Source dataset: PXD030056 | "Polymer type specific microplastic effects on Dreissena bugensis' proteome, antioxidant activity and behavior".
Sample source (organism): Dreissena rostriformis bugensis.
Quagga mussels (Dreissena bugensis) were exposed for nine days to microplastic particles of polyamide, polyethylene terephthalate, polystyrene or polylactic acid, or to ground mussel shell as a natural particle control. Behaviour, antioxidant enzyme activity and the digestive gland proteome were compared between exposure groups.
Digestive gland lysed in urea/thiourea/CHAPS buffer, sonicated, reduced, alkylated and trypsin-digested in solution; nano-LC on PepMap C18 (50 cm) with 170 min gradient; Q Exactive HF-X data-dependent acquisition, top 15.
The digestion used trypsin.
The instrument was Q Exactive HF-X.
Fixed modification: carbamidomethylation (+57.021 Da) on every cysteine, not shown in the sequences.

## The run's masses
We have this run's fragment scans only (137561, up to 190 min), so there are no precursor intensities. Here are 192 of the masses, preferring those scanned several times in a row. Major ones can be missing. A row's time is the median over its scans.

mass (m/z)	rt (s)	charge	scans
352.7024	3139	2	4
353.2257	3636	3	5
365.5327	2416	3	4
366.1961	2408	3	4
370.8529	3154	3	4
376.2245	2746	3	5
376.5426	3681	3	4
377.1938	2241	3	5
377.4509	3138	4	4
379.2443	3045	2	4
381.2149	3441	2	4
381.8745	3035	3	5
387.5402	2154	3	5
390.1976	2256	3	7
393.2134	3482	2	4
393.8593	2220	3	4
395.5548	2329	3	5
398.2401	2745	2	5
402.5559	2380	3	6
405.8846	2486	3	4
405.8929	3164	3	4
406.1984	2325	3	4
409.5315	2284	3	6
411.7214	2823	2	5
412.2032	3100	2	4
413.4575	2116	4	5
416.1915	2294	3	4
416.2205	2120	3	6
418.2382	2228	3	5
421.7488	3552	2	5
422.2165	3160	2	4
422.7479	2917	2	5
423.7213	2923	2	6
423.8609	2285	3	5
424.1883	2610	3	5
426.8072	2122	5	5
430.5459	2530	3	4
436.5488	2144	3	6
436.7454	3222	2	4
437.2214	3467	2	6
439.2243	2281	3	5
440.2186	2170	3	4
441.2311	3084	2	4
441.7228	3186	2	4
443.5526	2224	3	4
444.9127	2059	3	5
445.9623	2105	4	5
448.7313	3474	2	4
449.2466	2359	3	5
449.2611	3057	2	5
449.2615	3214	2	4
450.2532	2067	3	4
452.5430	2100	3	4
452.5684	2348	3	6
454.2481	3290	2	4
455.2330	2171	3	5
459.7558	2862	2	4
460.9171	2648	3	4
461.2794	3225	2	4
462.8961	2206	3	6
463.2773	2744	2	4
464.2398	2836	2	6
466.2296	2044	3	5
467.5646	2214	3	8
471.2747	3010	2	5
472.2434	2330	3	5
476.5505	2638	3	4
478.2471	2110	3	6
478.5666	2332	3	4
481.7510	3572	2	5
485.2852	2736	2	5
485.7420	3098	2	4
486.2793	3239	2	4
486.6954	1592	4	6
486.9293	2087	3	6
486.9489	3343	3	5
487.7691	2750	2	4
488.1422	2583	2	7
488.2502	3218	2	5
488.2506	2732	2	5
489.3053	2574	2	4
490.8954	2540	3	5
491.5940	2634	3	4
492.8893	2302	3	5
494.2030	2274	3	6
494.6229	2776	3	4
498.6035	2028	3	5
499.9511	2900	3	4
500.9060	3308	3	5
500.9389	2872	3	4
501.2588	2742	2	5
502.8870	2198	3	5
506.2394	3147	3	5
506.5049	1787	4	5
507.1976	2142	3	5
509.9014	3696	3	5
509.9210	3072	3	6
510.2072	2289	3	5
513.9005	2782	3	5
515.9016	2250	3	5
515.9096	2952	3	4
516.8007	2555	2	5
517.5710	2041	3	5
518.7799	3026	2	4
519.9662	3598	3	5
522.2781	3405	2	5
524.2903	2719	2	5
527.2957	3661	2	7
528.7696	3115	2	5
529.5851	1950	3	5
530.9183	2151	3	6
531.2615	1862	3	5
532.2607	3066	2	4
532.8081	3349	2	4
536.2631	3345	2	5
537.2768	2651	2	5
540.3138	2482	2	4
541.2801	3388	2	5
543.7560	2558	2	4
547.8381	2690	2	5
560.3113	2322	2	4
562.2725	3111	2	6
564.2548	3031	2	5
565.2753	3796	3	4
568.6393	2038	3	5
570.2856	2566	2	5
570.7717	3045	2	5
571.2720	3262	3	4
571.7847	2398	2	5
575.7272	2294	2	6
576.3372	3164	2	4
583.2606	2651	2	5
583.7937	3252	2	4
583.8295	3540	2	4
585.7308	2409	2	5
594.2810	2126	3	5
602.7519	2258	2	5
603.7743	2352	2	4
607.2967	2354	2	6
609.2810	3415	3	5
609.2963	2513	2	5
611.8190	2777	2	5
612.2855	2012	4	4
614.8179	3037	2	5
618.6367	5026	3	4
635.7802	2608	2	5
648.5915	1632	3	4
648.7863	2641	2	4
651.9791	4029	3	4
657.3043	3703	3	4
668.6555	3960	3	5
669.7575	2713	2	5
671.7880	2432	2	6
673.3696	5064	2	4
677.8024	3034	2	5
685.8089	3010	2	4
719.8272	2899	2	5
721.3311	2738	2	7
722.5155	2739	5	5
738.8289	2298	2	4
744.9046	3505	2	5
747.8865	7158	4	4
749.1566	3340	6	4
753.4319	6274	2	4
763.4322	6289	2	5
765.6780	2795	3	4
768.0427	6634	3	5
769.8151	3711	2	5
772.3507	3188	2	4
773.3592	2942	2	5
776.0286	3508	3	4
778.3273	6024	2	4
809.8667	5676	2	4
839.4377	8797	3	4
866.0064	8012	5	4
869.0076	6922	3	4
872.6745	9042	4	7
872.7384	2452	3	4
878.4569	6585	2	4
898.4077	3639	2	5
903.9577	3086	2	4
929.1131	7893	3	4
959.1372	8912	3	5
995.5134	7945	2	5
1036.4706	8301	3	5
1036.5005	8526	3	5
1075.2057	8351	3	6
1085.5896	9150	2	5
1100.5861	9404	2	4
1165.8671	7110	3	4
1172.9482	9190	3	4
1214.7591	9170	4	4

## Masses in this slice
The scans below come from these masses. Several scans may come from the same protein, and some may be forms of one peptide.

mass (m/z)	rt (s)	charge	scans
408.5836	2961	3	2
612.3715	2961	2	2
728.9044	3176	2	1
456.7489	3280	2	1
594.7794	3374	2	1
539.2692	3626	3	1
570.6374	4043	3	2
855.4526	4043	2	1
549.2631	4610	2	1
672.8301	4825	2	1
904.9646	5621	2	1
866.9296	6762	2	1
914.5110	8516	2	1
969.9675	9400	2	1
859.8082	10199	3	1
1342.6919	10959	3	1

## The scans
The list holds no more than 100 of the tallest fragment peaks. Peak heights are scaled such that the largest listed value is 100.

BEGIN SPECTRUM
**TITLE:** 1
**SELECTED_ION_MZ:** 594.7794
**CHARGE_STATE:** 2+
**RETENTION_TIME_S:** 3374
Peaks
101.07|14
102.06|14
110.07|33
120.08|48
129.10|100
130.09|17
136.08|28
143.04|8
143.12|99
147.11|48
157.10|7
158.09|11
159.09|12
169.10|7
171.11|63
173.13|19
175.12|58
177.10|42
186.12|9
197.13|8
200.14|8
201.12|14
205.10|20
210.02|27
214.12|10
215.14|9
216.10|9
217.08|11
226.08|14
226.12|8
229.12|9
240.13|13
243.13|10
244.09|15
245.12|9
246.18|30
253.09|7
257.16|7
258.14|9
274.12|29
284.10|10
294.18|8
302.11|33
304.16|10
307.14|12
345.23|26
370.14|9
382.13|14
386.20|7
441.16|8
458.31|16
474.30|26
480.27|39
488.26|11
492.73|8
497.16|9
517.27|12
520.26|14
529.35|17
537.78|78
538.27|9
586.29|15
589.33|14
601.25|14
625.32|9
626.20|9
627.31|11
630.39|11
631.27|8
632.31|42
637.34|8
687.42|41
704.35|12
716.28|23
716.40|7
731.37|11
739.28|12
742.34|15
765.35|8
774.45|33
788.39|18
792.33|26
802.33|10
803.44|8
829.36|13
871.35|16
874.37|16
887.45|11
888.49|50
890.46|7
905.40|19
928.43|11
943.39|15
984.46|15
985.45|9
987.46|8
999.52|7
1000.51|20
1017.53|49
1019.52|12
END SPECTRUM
Candidate: GFLEDHEDVK - 99%
Protein: C2H2-type domain-containing protein (DPMN_021619, A0A9D4NN36, Dreissena polymorpha)
Peaks accounted for:
y1: 147.11
y2: 246.18
y5: 627.31
y6: 742.34
y8: 984.46
y8++: 492.73
b2: 205.10
b8: 943.39
y1-H2O: 129.10
y1-NH3: 130.09
a2: 177.10
Imm-E: 102.06
Imm-H: 110.07
Imm-F: 120.08
Probable co-eluting peptide: AVENSGTAIGIR (2+), giving b2 171.11, y1 175.12, y3 345.23, y4 458.31, y5 529.35, y6 630.39, y7 687.42, y8 774.45, y9 888.49, y10 1017.53

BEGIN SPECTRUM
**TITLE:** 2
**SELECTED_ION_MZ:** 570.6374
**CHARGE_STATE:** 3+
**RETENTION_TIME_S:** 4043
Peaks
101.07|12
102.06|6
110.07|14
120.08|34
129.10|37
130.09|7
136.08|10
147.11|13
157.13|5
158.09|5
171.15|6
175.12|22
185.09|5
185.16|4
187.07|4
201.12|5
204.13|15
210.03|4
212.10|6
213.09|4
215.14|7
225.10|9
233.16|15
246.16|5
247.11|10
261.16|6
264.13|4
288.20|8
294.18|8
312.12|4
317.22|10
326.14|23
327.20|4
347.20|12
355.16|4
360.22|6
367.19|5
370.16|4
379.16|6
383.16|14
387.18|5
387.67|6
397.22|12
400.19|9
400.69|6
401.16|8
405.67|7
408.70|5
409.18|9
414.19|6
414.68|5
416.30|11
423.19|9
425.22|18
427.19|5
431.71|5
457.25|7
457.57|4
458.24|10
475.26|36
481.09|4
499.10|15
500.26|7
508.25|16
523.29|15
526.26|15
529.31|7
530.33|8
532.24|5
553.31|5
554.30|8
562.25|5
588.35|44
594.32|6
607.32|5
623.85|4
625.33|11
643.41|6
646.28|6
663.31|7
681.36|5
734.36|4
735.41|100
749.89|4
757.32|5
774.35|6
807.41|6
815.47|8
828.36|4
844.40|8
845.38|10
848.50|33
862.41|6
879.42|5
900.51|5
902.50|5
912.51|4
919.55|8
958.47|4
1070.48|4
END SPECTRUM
Candidate: QYKENQAIFLQTAR - 99%
Protein: E2 ubiquitin-conjugating enzyme (DPMN_115969, A0A9D4QT42, Dreissena polymorpha)
Peaks accounted for:
y1: 175.12
y2: 246.16
y3: 347.20
y4: 475.26
y5: 588.35
y6: 735.41
y7: 848.50
y8: 919.55
b5: 663.31
b7: 862.41
b7++: 431.71
y1-NH3: 158.09
y4-H2O: 457.25
y4-NH3: 458.24
y8-NH3: 902.50
b4-NH3: 532.24
b5-NH3: 646.28
b6-NH3: 774.35
b6-H2O++: 387.18
b6-NH3++: 387.67
b7-H2O: 844.40
b7-NH3: 845.38
b7-NH3++: 423.19
b8-NH3: 958.47
a1: 101.07
a2: 264.13
internal IF-CO: 233.16
internal IF: 261.16
Imm-E: 102.06
Imm-F: 120.08
Imm-Y: 136.08
Probable co-eluting peptide: SHTTVVADSGDINVIGK (3+), giving y1 147.11, y2 204.13, b2 225.10, y3 317.22, b3 326.14, b4 427.19, b5 526.26, b6 625.33, y6 643.41, b11 1070.48

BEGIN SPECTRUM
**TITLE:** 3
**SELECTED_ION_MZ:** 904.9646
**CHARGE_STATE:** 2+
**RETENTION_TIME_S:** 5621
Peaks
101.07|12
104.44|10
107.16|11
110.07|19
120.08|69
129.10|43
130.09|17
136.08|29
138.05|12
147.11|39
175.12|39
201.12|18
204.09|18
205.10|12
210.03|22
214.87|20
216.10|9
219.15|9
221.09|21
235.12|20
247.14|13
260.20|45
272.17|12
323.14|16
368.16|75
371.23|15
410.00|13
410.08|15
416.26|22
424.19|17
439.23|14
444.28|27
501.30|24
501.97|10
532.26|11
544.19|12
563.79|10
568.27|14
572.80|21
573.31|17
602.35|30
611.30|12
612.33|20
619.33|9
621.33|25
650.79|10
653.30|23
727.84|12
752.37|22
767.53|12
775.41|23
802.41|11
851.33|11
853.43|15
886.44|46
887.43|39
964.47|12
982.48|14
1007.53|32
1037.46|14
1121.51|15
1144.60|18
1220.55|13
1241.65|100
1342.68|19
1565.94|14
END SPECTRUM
Candidate: YGFVTPHTSMVVTELK - 99%
Protein: Uncharacterized protein (DPMN_121443, A0A9D4GMG0, Dreissena polymorpha)
Peaks accounted for:
y1: 147.11
y2: 260.20
y9: 1007.53
y10: 1144.60
y10++: 572.80
y11: 1241.65
y11++: 621.33
y12: 1342.68
b2: 221.09
b3: 368.16
b5: 568.27
b10: 1121.51
b11: 1220.55
y1-H2O: 129.10
y1-NH3: 130.09
y3-H2O: 371.23
y10-H2O++: 563.79
y11-H2O++: 612.33
internal VT: 201.12
internal GF: 205.10
internal FV-CO: 219.15
internal PH: 235.12
internal FV: 247.14
internal PHTSMV: 653.30
Imm-H: 110.07
Imm-F: 120.08
Imm-Y: 136.08

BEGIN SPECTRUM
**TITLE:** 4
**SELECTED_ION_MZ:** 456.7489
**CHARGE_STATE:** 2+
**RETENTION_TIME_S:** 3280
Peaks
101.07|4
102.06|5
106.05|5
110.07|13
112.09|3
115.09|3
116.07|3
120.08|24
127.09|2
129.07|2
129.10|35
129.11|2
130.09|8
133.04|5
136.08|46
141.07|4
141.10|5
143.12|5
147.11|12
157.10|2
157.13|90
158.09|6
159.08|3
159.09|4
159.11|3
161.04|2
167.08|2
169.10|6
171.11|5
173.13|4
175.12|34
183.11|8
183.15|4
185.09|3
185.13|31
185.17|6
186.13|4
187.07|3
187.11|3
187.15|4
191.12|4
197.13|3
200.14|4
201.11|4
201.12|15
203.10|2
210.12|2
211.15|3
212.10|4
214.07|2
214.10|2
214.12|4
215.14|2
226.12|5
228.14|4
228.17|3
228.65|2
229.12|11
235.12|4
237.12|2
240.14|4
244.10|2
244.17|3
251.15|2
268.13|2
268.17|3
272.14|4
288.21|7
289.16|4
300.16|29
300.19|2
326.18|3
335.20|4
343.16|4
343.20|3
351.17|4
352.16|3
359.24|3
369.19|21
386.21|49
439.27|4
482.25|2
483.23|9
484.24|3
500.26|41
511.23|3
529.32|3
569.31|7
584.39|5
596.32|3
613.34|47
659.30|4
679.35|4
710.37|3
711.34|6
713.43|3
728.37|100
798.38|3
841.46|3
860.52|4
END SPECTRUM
Candidate: ALDLNPNR - 99%
Protein: Constitutive coactivator of PPAR-gamma-like protein 1 (DPMN_118690, A0A9D4JLZ0, Dreissena polymorpha)
Peaks accounted for:
y1: 175.12
y2: 289.16
y3: 386.21
y4: 500.26
y5: 613.34
y6: 728.37
b2: 185.13
b3: 300.16
y1-NH3: 158.09
y2-NH3: 272.14
y3-NH3: 369.19
y4-H2O: 482.25
y4-NH3: 483.23
y5-NH3: 596.32
y6-H2O: 710.37
y6-NH3: 711.34
a2: 157.13
internal LN-CO: 200.14
internal LD-CO: 201.12
internal NP: 212.10
internal LN: 228.14
internal LD: 229.12
internal DLN: 343.16
Imm-R-NH3: 112.09
Imm-R: 129.11

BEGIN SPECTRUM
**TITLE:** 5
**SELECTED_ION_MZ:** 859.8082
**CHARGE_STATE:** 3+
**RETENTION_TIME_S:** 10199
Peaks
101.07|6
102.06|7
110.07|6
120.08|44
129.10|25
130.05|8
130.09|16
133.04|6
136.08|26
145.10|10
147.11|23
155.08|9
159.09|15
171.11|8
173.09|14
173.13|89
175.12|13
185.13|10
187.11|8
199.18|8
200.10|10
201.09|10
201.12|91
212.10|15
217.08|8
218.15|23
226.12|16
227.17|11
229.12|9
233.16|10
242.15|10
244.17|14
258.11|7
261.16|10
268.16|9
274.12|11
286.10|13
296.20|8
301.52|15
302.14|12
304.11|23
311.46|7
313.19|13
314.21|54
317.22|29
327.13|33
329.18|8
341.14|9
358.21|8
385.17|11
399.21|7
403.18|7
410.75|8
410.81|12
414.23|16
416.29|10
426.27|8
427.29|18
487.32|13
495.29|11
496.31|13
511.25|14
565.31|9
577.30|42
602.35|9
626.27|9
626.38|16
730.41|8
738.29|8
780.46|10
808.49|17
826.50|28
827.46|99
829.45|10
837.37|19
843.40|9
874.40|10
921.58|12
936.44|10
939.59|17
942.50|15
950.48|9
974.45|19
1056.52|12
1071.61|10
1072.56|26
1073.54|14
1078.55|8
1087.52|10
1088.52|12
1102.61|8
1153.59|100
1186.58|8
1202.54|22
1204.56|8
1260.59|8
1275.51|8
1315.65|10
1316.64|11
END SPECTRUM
Candidate: TVLLSLQALLATAEPNDPQDAVVAK - 99%
Protein: E2 ubiquitin-conjugating enzyme (DPMN_115969, A0A9D4QT42, Dreissena polymorpha)
Peaks accounted for:
y1: 147.11
y2: 218.15
y3: 317.22
y4: 416.29
y5: 487.32
y5++: 244.17
y6: 602.35
y7: 730.41
y8: 827.46
y8++: 414.23
y11: 1153.59
y11++: 577.30
b2: 201.12
b3: 314.21
b4: 427.29
b8: 826.50
b9: 939.59
y1-H2O: 129.10
y1-NH3: 130.09
b3-H2O: 296.20
b5-H2O: 496.31
b8-H2O: 808.49
b9-H2O: 921.58
a2: 173.13
internal AT-CO: 145.10
internal AT-H2O: 155.08
internal AV: 171.11
internal AT: 173.09
internal AL: 185.13
internal LL-CO: 199.18
internal QA: 200.10
internal AE: 201.09
internal PN: 212.10
internal PQ: 226.12
internal LL: 227.17
internal LQ: 242.15
internal TAE: 302.14
internal LQA: 313.19
internal PND: 327.13
internal SLQ: 329.18
internal EPN: 341.14
internal LQAL: 426.27
internal PQDAV: 511.25
Imm-Q: 101.07
Imm-E: 102.06

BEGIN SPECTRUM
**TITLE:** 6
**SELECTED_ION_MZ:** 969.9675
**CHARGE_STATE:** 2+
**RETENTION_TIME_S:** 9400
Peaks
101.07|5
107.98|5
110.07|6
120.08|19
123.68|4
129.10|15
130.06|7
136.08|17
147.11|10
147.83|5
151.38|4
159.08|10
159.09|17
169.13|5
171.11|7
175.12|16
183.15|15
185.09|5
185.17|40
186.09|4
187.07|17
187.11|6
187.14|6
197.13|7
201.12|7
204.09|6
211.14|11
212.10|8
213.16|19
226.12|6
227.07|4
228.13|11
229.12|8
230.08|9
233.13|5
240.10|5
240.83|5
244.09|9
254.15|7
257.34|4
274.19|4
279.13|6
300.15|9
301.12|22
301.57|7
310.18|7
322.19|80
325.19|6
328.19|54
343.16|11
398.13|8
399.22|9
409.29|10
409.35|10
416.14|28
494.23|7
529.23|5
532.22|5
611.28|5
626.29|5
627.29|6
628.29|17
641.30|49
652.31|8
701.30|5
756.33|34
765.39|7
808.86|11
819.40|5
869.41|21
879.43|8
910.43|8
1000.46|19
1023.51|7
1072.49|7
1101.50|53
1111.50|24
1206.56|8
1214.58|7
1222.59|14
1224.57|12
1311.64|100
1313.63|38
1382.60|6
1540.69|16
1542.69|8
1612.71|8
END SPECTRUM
Candidate: VLDAGGDPITMIDFGDFR - 99%
Protein: Uncharacterized protein (DPMN_008824, A0A9D4N036, Dreissena polymorpha)
Peaks accounted for:
y1: 175.12
y2: 322.19
y4: 494.23
y5: 641.30
y6: 756.33
y7: 869.41
y8: 1000.46
y9: 1101.50
y10: 1214.58
y11: 1311.64
y14: 1540.69
b2: 213.16
b3: 328.19
b4: 399.22
b7: 628.29
b3-H2O: 310.18
a2: 185.17
internal DA-CO: 159.08
internal PI-CO: 183.15
internal AGG: 186.09
internal DA: 187.07
internal LD-CO: 201.12
internal PI: 211.14
internal LD: 229.12
internal GGD: 230.08
internal DAG: 244.09
internal LDA: 300.15
internal DAGG: 301.12
Imm-F: 120.08

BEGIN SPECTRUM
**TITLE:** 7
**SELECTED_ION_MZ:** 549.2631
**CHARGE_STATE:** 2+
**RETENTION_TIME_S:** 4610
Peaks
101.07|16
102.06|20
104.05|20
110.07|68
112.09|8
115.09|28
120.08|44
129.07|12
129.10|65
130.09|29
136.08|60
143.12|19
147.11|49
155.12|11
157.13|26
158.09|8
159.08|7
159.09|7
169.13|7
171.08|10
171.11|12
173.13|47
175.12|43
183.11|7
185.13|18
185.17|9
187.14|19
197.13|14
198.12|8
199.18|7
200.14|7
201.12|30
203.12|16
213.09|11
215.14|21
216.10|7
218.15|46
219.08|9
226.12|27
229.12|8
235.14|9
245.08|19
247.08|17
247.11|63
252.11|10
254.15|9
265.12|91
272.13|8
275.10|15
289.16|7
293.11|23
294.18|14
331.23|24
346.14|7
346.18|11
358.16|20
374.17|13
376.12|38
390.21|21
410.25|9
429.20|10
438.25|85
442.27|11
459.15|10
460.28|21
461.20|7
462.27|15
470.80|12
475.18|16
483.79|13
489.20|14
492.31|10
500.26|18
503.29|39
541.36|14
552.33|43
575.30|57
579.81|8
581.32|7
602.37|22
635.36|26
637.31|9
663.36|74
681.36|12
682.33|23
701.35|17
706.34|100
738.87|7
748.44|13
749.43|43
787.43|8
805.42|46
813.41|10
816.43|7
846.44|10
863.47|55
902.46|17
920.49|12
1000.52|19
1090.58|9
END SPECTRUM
Candidate: EYVMDEIAK - 99%
Protein: Constitutive coactivator of PPAR-gamma-like protein 1 (DPMN_118690, A0A9D4JLZ0, Dreissena polymorpha)
Peaks accounted for:
y1: 147.11
y2: 218.15
y3: 331.23
y4: 460.28
y5: 575.30
y6: 706.34
y7: 805.42
b2: 293.11
y1-H2O: 129.10
y1-NH3: 130.09
y2-H2O: 200.14
y2-NH3: 201.12
y4-H2O: 442.27
b2-H2O: 275.10
b3-H2O: 374.17
a1: 102.06
a2: 265.12
internal DEI: 358.16
internal MDE: 376.12
internal DEIA: 429.20
internal VMDE: 475.18
internal MDEI: 489.20
Imm-M: 104.05
Imm-Y: 136.08

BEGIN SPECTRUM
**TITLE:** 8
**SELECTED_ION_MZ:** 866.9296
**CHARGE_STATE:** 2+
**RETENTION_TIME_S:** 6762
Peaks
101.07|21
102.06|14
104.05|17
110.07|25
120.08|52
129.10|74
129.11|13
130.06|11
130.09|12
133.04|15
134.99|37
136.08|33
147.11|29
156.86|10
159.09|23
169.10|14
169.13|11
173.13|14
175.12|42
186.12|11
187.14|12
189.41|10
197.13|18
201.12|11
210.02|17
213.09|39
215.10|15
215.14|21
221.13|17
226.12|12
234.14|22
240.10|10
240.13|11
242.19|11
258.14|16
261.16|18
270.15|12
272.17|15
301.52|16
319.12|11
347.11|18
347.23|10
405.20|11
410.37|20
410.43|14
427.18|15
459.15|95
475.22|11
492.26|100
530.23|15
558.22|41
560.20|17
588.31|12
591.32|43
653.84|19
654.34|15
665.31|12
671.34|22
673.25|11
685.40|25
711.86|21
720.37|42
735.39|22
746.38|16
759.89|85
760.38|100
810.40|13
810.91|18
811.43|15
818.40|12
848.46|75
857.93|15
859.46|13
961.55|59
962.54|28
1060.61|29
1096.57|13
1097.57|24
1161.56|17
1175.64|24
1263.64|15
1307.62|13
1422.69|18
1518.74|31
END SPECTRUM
Candidate: (ac)-ATPDMDVIKEVPGYR - 99%
Protein: C2H2-type domain-containing protein (DPMN_021619, A0A9D4NN36, Dreissena polymorpha)
Peaks accounted for:
y1: 175.12
y4: 492.26
y5: 591.32
y6: 720.37
y7: 848.46
y8: 961.55
y9: 1060.61
y10: 1175.64
y11++: 653.84
y13: 1518.74
y13++: 759.89
y14++: 810.40
b2: 215.10
b4: 427.18
b5: 558.22
b6: 673.25
y4-NH3: 475.22
a5: 530.23
prec-H2O++: 857.93
internal PDMD: 459.15
Imm-E: 102.06
Imm-M: 104.05
Imm-R: 129.11
Imm-Y: 136.08
y13++ M+1: 760.38

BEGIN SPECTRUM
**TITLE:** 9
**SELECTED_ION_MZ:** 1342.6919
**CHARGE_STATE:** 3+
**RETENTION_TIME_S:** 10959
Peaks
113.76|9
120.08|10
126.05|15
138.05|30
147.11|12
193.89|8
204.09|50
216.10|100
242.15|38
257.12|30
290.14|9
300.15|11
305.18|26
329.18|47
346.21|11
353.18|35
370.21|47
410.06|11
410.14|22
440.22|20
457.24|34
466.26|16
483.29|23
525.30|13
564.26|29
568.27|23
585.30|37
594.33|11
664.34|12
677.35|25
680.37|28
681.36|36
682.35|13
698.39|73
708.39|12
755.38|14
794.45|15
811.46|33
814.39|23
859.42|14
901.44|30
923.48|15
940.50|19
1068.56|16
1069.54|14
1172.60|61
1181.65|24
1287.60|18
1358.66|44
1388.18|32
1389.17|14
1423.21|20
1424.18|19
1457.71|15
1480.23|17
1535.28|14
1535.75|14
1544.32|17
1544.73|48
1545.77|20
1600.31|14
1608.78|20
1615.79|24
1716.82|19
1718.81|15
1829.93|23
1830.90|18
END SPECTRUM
Candidate: SQIQQLIEQLASATNEESIILTASVADGTLSHLGSDSAK - 99%
Protein: C2H2-type domain-containing protein (DPMN_021619, A0A9D4NN36, Dreissena polymorpha)
Peaks accounted for:
y1: 147.11
y3: 305.18
y6: 564.26
y7: 677.35
y8: 814.39
y9: 901.44
y12: 1172.60
y13: 1287.60
y14: 1358.66
y15: 1457.71
y16: 1544.73
y17: 1615.79
y18: 1716.82
y19: 1829.93
y29++: 1423.21
b2: 216.10
b3: 329.18
b4: 457.24
b5: 585.30
b6: 698.39
b7: 811.46
b8: 940.50
b9: 1068.56
b10: 1181.65
y31-NH3++: 1535.28
b4-NH3: 440.22
b5-NH3: 568.27
b6-H2O: 680.37
b6-NH3: 681.36
b7-NH3: 794.45
b8-NH3: 923.48
internal QI: 242.15
internal QQ: 257.12
internal QIQ: 370.21
internal IQQL: 483.29

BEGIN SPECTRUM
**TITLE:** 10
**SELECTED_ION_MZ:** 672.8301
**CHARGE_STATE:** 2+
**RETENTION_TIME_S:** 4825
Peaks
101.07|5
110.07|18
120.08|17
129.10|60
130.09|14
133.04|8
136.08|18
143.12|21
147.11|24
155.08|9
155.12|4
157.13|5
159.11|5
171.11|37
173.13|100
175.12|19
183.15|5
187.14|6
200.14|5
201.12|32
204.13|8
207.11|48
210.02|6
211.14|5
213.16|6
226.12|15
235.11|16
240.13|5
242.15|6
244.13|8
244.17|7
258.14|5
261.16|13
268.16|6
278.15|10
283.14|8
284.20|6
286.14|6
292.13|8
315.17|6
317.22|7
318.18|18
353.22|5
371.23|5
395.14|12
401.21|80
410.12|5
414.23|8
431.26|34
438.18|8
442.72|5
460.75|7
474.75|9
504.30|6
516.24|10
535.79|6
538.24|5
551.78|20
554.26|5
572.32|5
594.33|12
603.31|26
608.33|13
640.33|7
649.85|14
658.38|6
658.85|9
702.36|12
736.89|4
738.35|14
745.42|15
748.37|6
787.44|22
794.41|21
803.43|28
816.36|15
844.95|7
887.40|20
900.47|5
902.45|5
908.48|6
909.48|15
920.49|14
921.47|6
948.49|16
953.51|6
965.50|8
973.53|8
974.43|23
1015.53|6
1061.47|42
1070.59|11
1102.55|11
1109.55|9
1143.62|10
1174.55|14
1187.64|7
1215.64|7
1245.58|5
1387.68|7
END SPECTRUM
Candidate: VALSSANWDPER - 99%
Protein: E2 ubiquitin-conjugating enzyme (DPMN_115969, A0A9D4QT42, Dreissena polymorpha)
Peaks accounted for:
y1: 175.12
y3: 401.21
y4: 516.24
y6: 816.36
y7: 887.40
y8: 974.43
y9: 1061.47
y10: 1174.55
y11: 1245.58
b2: 171.11
b3: 284.20
b4: 371.23
b4-H2O: 353.22
a2: 143.12
Probable co-eluting peptide: SLEDHRPLPGITVGDIGNK (3+), giving y1 147.11, b2 201.12, y2 261.16, y3 318.18, y4 431.26, y6 603.31, b6 738.35, y8 803.43, b8 948.49, y10 973.53, y11 1070.59

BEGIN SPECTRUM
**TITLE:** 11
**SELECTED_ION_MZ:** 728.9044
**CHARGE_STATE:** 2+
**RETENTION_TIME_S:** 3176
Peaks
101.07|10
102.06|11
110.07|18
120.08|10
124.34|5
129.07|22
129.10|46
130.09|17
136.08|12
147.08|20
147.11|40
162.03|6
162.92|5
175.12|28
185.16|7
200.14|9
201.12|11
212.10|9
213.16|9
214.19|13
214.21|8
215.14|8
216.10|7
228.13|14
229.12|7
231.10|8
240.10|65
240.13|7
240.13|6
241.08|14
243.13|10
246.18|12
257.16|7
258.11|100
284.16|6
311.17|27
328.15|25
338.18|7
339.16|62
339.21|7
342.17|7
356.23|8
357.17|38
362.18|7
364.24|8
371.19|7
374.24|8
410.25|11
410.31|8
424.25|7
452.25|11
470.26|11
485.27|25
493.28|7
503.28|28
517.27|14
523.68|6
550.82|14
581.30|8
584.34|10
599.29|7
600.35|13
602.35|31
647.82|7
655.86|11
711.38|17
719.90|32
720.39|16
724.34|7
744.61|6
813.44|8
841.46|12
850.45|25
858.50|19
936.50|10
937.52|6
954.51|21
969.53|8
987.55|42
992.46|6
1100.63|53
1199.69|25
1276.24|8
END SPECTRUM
Candidate: EQVLEQKVEQVK - 99%
Protein: E2 ubiquitin-conjugating enzyme (DPMN_115969, A0A9D4QT42, Dreissena polymorpha)
Peaks accounted for:
y1: 147.11
y2: 246.18
y3: 374.24
y4: 503.28
y5: 602.35
y7: 858.50
y8: 987.55
y9: 1100.63
y9++: 550.82
y10: 1199.69
y10++: 600.35
b2: 258.11
b3: 357.17
b4: 470.26
b5: 599.29
b8: 954.51
b11++: 655.86
y1-H2O: 129.10
y1-NH3: 130.09
y4-H2O: 485.27
y5-H2O: 584.34
y7-NH3: 841.46
y8-H2O: 969.53
b2-H2O: 240.10
b2-NH3: 241.08
b3-H2O: 339.16
b4-H2O: 452.25
b5-H2O: 581.30
b8-H2O: 936.50
a1: 102.06
prec-H2O++: 719.90
prec-NH3++: 720.39
internal VL-CO: 185.16
internal QV-CO: 200.14
internal VE-CO: 201.12
internal VL: 213.16
internal LE-CO: 215.14
internal QV: 228.13
internal VE: 229.12
internal LE: 243.13
internal LEQ: 371.19
Imm-Q: 101.07

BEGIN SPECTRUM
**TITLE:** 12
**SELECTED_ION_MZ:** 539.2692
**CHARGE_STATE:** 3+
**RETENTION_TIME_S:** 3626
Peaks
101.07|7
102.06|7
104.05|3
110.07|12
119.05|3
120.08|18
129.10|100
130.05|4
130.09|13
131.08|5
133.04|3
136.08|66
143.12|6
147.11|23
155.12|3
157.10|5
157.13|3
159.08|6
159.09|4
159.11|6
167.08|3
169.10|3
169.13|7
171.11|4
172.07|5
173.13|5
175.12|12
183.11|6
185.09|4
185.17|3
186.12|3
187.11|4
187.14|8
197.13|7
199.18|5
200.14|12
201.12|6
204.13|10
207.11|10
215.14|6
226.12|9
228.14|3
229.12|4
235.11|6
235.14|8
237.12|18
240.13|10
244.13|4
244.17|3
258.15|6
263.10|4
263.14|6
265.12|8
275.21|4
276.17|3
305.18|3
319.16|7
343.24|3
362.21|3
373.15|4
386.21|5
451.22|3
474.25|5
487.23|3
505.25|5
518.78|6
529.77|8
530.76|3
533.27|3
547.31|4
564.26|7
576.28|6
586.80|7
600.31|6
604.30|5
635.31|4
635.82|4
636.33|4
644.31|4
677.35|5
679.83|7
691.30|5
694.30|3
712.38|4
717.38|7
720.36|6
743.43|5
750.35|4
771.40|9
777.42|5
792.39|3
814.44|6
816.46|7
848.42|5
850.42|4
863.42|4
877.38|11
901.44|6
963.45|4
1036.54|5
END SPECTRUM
Compared with scan 9, the neutral mass is about 2410.27 Da lighter. Recurring here: that scan's y1, y3, y6, y7 and y9.
Candidate: ASVADGTLSHLGSDSAK - 99%
Protein: C2H2-type domain-containing protein (DPMN_021619, A0A9D4NN36, Dreissena polymorpha)
Peaks accounted for:
y1: 147.11
y3: 305.18
y6: 564.26
y7: 677.35
y9: 901.44
y9++: 451.22
y12++: 586.80
y13++: 644.31
y14++: 679.83
b2: 159.08
b3: 258.15
y1-H2O: 129.10
y1-NH3: 130.09
y2-H2O: 200.14
y2-NH3: 201.12
y13-H2O++: 635.31
y15-H2O++: 720.36
b3-H2O: 240.13
a2: 131.08
prec-H2O+++: 533.27
Imm-H: 110.07

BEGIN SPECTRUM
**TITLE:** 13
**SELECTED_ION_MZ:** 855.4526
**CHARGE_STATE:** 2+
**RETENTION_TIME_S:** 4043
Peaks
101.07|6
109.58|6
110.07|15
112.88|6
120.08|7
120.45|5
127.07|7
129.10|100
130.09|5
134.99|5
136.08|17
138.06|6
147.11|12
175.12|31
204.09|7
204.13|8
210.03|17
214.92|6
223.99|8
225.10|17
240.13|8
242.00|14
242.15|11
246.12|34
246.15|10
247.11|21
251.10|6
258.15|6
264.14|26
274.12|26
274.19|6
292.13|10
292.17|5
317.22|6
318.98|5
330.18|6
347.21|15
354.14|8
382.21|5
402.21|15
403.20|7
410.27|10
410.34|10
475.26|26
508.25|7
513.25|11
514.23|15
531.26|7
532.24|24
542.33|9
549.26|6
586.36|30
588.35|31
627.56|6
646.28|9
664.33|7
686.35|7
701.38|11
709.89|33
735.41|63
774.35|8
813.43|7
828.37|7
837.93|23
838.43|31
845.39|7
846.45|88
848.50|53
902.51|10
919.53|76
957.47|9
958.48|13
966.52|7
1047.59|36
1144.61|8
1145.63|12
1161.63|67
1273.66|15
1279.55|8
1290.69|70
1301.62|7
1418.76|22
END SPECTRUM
The same neutral mass as scan 2, in a different charge state and at about the same time. Recurring here: that scan's y1, y2, y3, y4, y5, y6, y7 and y8.
Candidate: QYKENQAIFLQTAR - 99%
Protein: E2 ubiquitin-conjugating enzyme (DPMN_115969, A0A9D4QT42, Dreissena polymorpha)
Peaks accounted for:
y1: 175.12
y2: 246.15
y3: 347.21
y4: 475.26
y5: 588.35
y6: 735.41
y7: 848.50
y8: 919.53
y9: 1047.59
y10: 1161.63
y11: 1290.69
y12: 1418.76
y12++: 709.89
b2: 292.13
b4: 549.26
y3-NH3: 330.18
y8-NH3: 902.51
y10-NH3: 1144.61
y11-NH3: 1273.66
y12-NH3++: 701.38
b2-H2O: 274.12
b3-H2O: 402.21
b3-NH3: 403.20
b4-H2O: 531.26
b4-NH3: 532.24
b5-NH3: 646.28
b6-NH3: 774.35
b7-NH3: 845.39
b8-H2O: 957.47
b8-NH3: 958.48
a1: 101.07
a2: 264.14
prec-H2O++: 846.45
internal KE-H2O: 240.13
internal LQ: 242.15
internal KE: 258.15
Imm-F: 120.08
Imm-Y: 136.08

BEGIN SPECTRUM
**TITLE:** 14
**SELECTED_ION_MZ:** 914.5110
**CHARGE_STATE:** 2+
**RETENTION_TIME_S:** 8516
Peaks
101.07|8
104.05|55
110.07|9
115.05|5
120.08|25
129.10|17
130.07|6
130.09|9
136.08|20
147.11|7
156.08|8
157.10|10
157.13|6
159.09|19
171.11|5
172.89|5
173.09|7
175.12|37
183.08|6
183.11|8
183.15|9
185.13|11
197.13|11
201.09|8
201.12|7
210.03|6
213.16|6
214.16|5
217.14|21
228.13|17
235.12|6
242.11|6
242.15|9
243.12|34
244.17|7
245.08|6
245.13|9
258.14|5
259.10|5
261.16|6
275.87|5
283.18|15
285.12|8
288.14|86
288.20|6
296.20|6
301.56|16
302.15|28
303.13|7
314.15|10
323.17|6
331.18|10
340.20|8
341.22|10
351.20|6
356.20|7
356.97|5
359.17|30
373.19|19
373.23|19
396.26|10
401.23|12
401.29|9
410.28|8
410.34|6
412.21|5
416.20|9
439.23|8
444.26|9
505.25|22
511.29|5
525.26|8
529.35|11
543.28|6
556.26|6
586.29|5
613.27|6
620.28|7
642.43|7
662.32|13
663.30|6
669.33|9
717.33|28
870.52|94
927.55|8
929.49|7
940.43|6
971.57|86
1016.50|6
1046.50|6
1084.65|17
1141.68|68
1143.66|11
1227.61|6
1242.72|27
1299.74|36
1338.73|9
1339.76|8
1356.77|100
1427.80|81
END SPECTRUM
Candidate: not identified

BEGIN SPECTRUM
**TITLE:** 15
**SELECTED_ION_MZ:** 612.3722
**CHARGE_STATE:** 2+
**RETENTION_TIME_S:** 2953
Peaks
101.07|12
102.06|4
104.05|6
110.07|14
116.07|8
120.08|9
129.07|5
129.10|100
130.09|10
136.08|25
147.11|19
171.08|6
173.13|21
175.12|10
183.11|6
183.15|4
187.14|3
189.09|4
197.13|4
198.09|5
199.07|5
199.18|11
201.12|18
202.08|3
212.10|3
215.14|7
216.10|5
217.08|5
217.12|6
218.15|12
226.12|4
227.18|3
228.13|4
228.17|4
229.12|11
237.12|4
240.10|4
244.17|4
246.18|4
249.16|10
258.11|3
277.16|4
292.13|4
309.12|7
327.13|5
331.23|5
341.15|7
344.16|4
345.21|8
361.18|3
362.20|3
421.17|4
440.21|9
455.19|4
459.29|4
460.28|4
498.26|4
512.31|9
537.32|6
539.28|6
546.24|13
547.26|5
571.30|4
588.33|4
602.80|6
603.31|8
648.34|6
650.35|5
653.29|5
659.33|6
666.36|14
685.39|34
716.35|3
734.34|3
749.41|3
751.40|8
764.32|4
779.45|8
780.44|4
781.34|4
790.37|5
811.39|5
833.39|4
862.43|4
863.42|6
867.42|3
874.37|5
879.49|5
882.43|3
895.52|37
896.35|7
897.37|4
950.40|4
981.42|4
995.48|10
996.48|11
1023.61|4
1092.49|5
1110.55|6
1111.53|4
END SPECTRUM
Candidate: TVKPIPENVVK - 99%
Protein: Constitutive coactivator of PPAR-gamma-like protein 1 (DPMN_118690, A0A9D4JLZ0, Dreissena polymorpha)
Peaks accounted for:
y1: 147.11
y2: 246.18
y4: 459.29
y5: 588.33
y6: 685.39
y8: 895.52
y9: 1023.61
y9++: 512.31
b2: 201.12
b8: 879.49
y1-H2O: 129.10
y1-NH3: 130.09
y2-H2O: 228.17
y5-NH3: 571.30
b2-H2O: 183.11
a2: 173.13
internal PEN: 341.15
internal PENV: 440.21
internal PENVV: 539.28
internal PIPENV: 650.35
Imm-E: 102.06

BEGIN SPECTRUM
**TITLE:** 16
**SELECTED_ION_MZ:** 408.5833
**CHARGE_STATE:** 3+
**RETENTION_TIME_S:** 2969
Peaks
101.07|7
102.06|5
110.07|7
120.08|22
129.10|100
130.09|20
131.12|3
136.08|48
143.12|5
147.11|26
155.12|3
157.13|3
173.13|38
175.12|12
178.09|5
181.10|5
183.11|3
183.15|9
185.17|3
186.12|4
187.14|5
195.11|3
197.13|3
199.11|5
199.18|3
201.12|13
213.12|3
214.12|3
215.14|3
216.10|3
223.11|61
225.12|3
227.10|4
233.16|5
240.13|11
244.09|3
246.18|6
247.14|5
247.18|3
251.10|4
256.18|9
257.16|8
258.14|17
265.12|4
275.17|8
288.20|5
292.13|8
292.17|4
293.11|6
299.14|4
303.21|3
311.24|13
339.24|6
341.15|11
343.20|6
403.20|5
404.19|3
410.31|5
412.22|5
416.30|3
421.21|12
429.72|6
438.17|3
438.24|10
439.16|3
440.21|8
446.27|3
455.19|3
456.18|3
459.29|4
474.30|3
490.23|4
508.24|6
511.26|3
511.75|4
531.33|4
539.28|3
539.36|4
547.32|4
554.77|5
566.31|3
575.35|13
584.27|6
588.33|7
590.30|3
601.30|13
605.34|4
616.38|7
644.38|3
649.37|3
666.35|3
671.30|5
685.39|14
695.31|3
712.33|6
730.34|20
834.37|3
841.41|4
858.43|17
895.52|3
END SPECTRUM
The same neutral mass as scan 15, in a different charge state and at about the same time. The peaks in common include scan 15's b2, y1, y2, y4, y5, y6 and y8.
Candidate: TVKPIPENVVK - 99%
Protein: Constitutive coactivator of PPAR-gamma-like protein 1 (DPMN_118690, A0A9D4JLZ0, Dreissena polymorpha)
Peaks accounted for:
y1: 147.11
y2: 246.18
y3++: 173.13
y4: 459.29
y5: 588.33
y6: 685.39
y6++: 343.20
y8: 895.52
b2: 201.12
y1-H2O: 129.10
y1-NH3: 130.09
b2-H2O: 183.11
Imm-E: 102.06

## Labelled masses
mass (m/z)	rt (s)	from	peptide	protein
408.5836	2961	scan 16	TVKPIPENVVK	Constitutive coactivator of PPAR-gamma-like protein 1 (A0A9D4JLZ0)
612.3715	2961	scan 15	TVKPIPENVVK	Constitutive coactivator of PPAR-gamma-like protein 1 (A0A9D4JLZ0)
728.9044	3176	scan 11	EQVLEQKVEQVK	E2 ubiquitin-conjugating enzyme (A0A9D4QT42)
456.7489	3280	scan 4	ALDLNPNR	Constitutive coactivator of PPAR-gamma-like protein 1 (A0A9D4JLZ0)
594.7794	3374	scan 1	GFLEDHEDVK	C2H2-type domain-containing protein (A0A9D4NN36)
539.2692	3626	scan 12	ASVADGTLSHLGSDSAK	C2H2-type domain-containing protein (A0A9D4NN36)
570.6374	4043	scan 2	QYKENQAIFLQTAR	E2 ubiquitin-conjugating enzyme (A0A9D4QT42)
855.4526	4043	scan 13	QYKENQAIFLQTAR	E2 ubiquitin-conjugating enzyme (A0A9D4QT42)
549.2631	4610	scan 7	EYVMDEIAK	Constitutive coactivator of PPAR-gamma-like protein 1 (A0A9D4JLZ0)
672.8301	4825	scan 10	VALSSANWDPER	E2 ubiquitin-conjugating enzyme (A0A9D4QT42)
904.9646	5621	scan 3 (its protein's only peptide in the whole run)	YGFVTPHTSMVVTELK	Uncharacterized protein (A0A9D4GMG0) (rests on one peptide)
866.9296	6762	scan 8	(ac)-ATPDMDVIKEVPGYR	C2H2-type domain-containing protein (A0A9D4NN36)
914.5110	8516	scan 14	not assigned	-
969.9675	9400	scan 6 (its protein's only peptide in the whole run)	VLDAGGDPITMIDFGDFR	Uncharacterized protein (A0A9D4N036) (rests on one peptide)
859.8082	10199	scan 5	TVLLSLQALLATAEPNDPQDAVVAK	E2 ubiquitin-conjugating enzyme (A0A9D4QT42)
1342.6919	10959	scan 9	SQIQQLIEQLASATNEESIILTASVADGTLSHLGSDSAK	C2H2-type domain-containing protein (A0A9D4NN36)

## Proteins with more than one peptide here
- Scans 1, 8, 9 and 12: 4 peptides of C2H2-type domain-containing protein (DPMN_021619, A0A9D4NN36, Dreissena polymorpha). These scans cover residues 2-16 and 25-73 of its 480 residues.
- Scans 2, 5, 10, 11 and 13: 4 peptides of E2 ubiquitin-conjugating enzyme (DPMN_115969, A0A9D4QT42, Dreissena polymorpha). These scans cover residues 108-146, 159-170 and 181-192 of its 200 residues.
- Scans 4, 7, 15 and 16: 3 peptides of Constitutive coactivator of PPAR-gamma-like protein 1 (DPMN_118690, A0A9D4JLZ0, Dreissena polymorpha). These scans cover residues 215-231 and 267-277 of its 320 residues.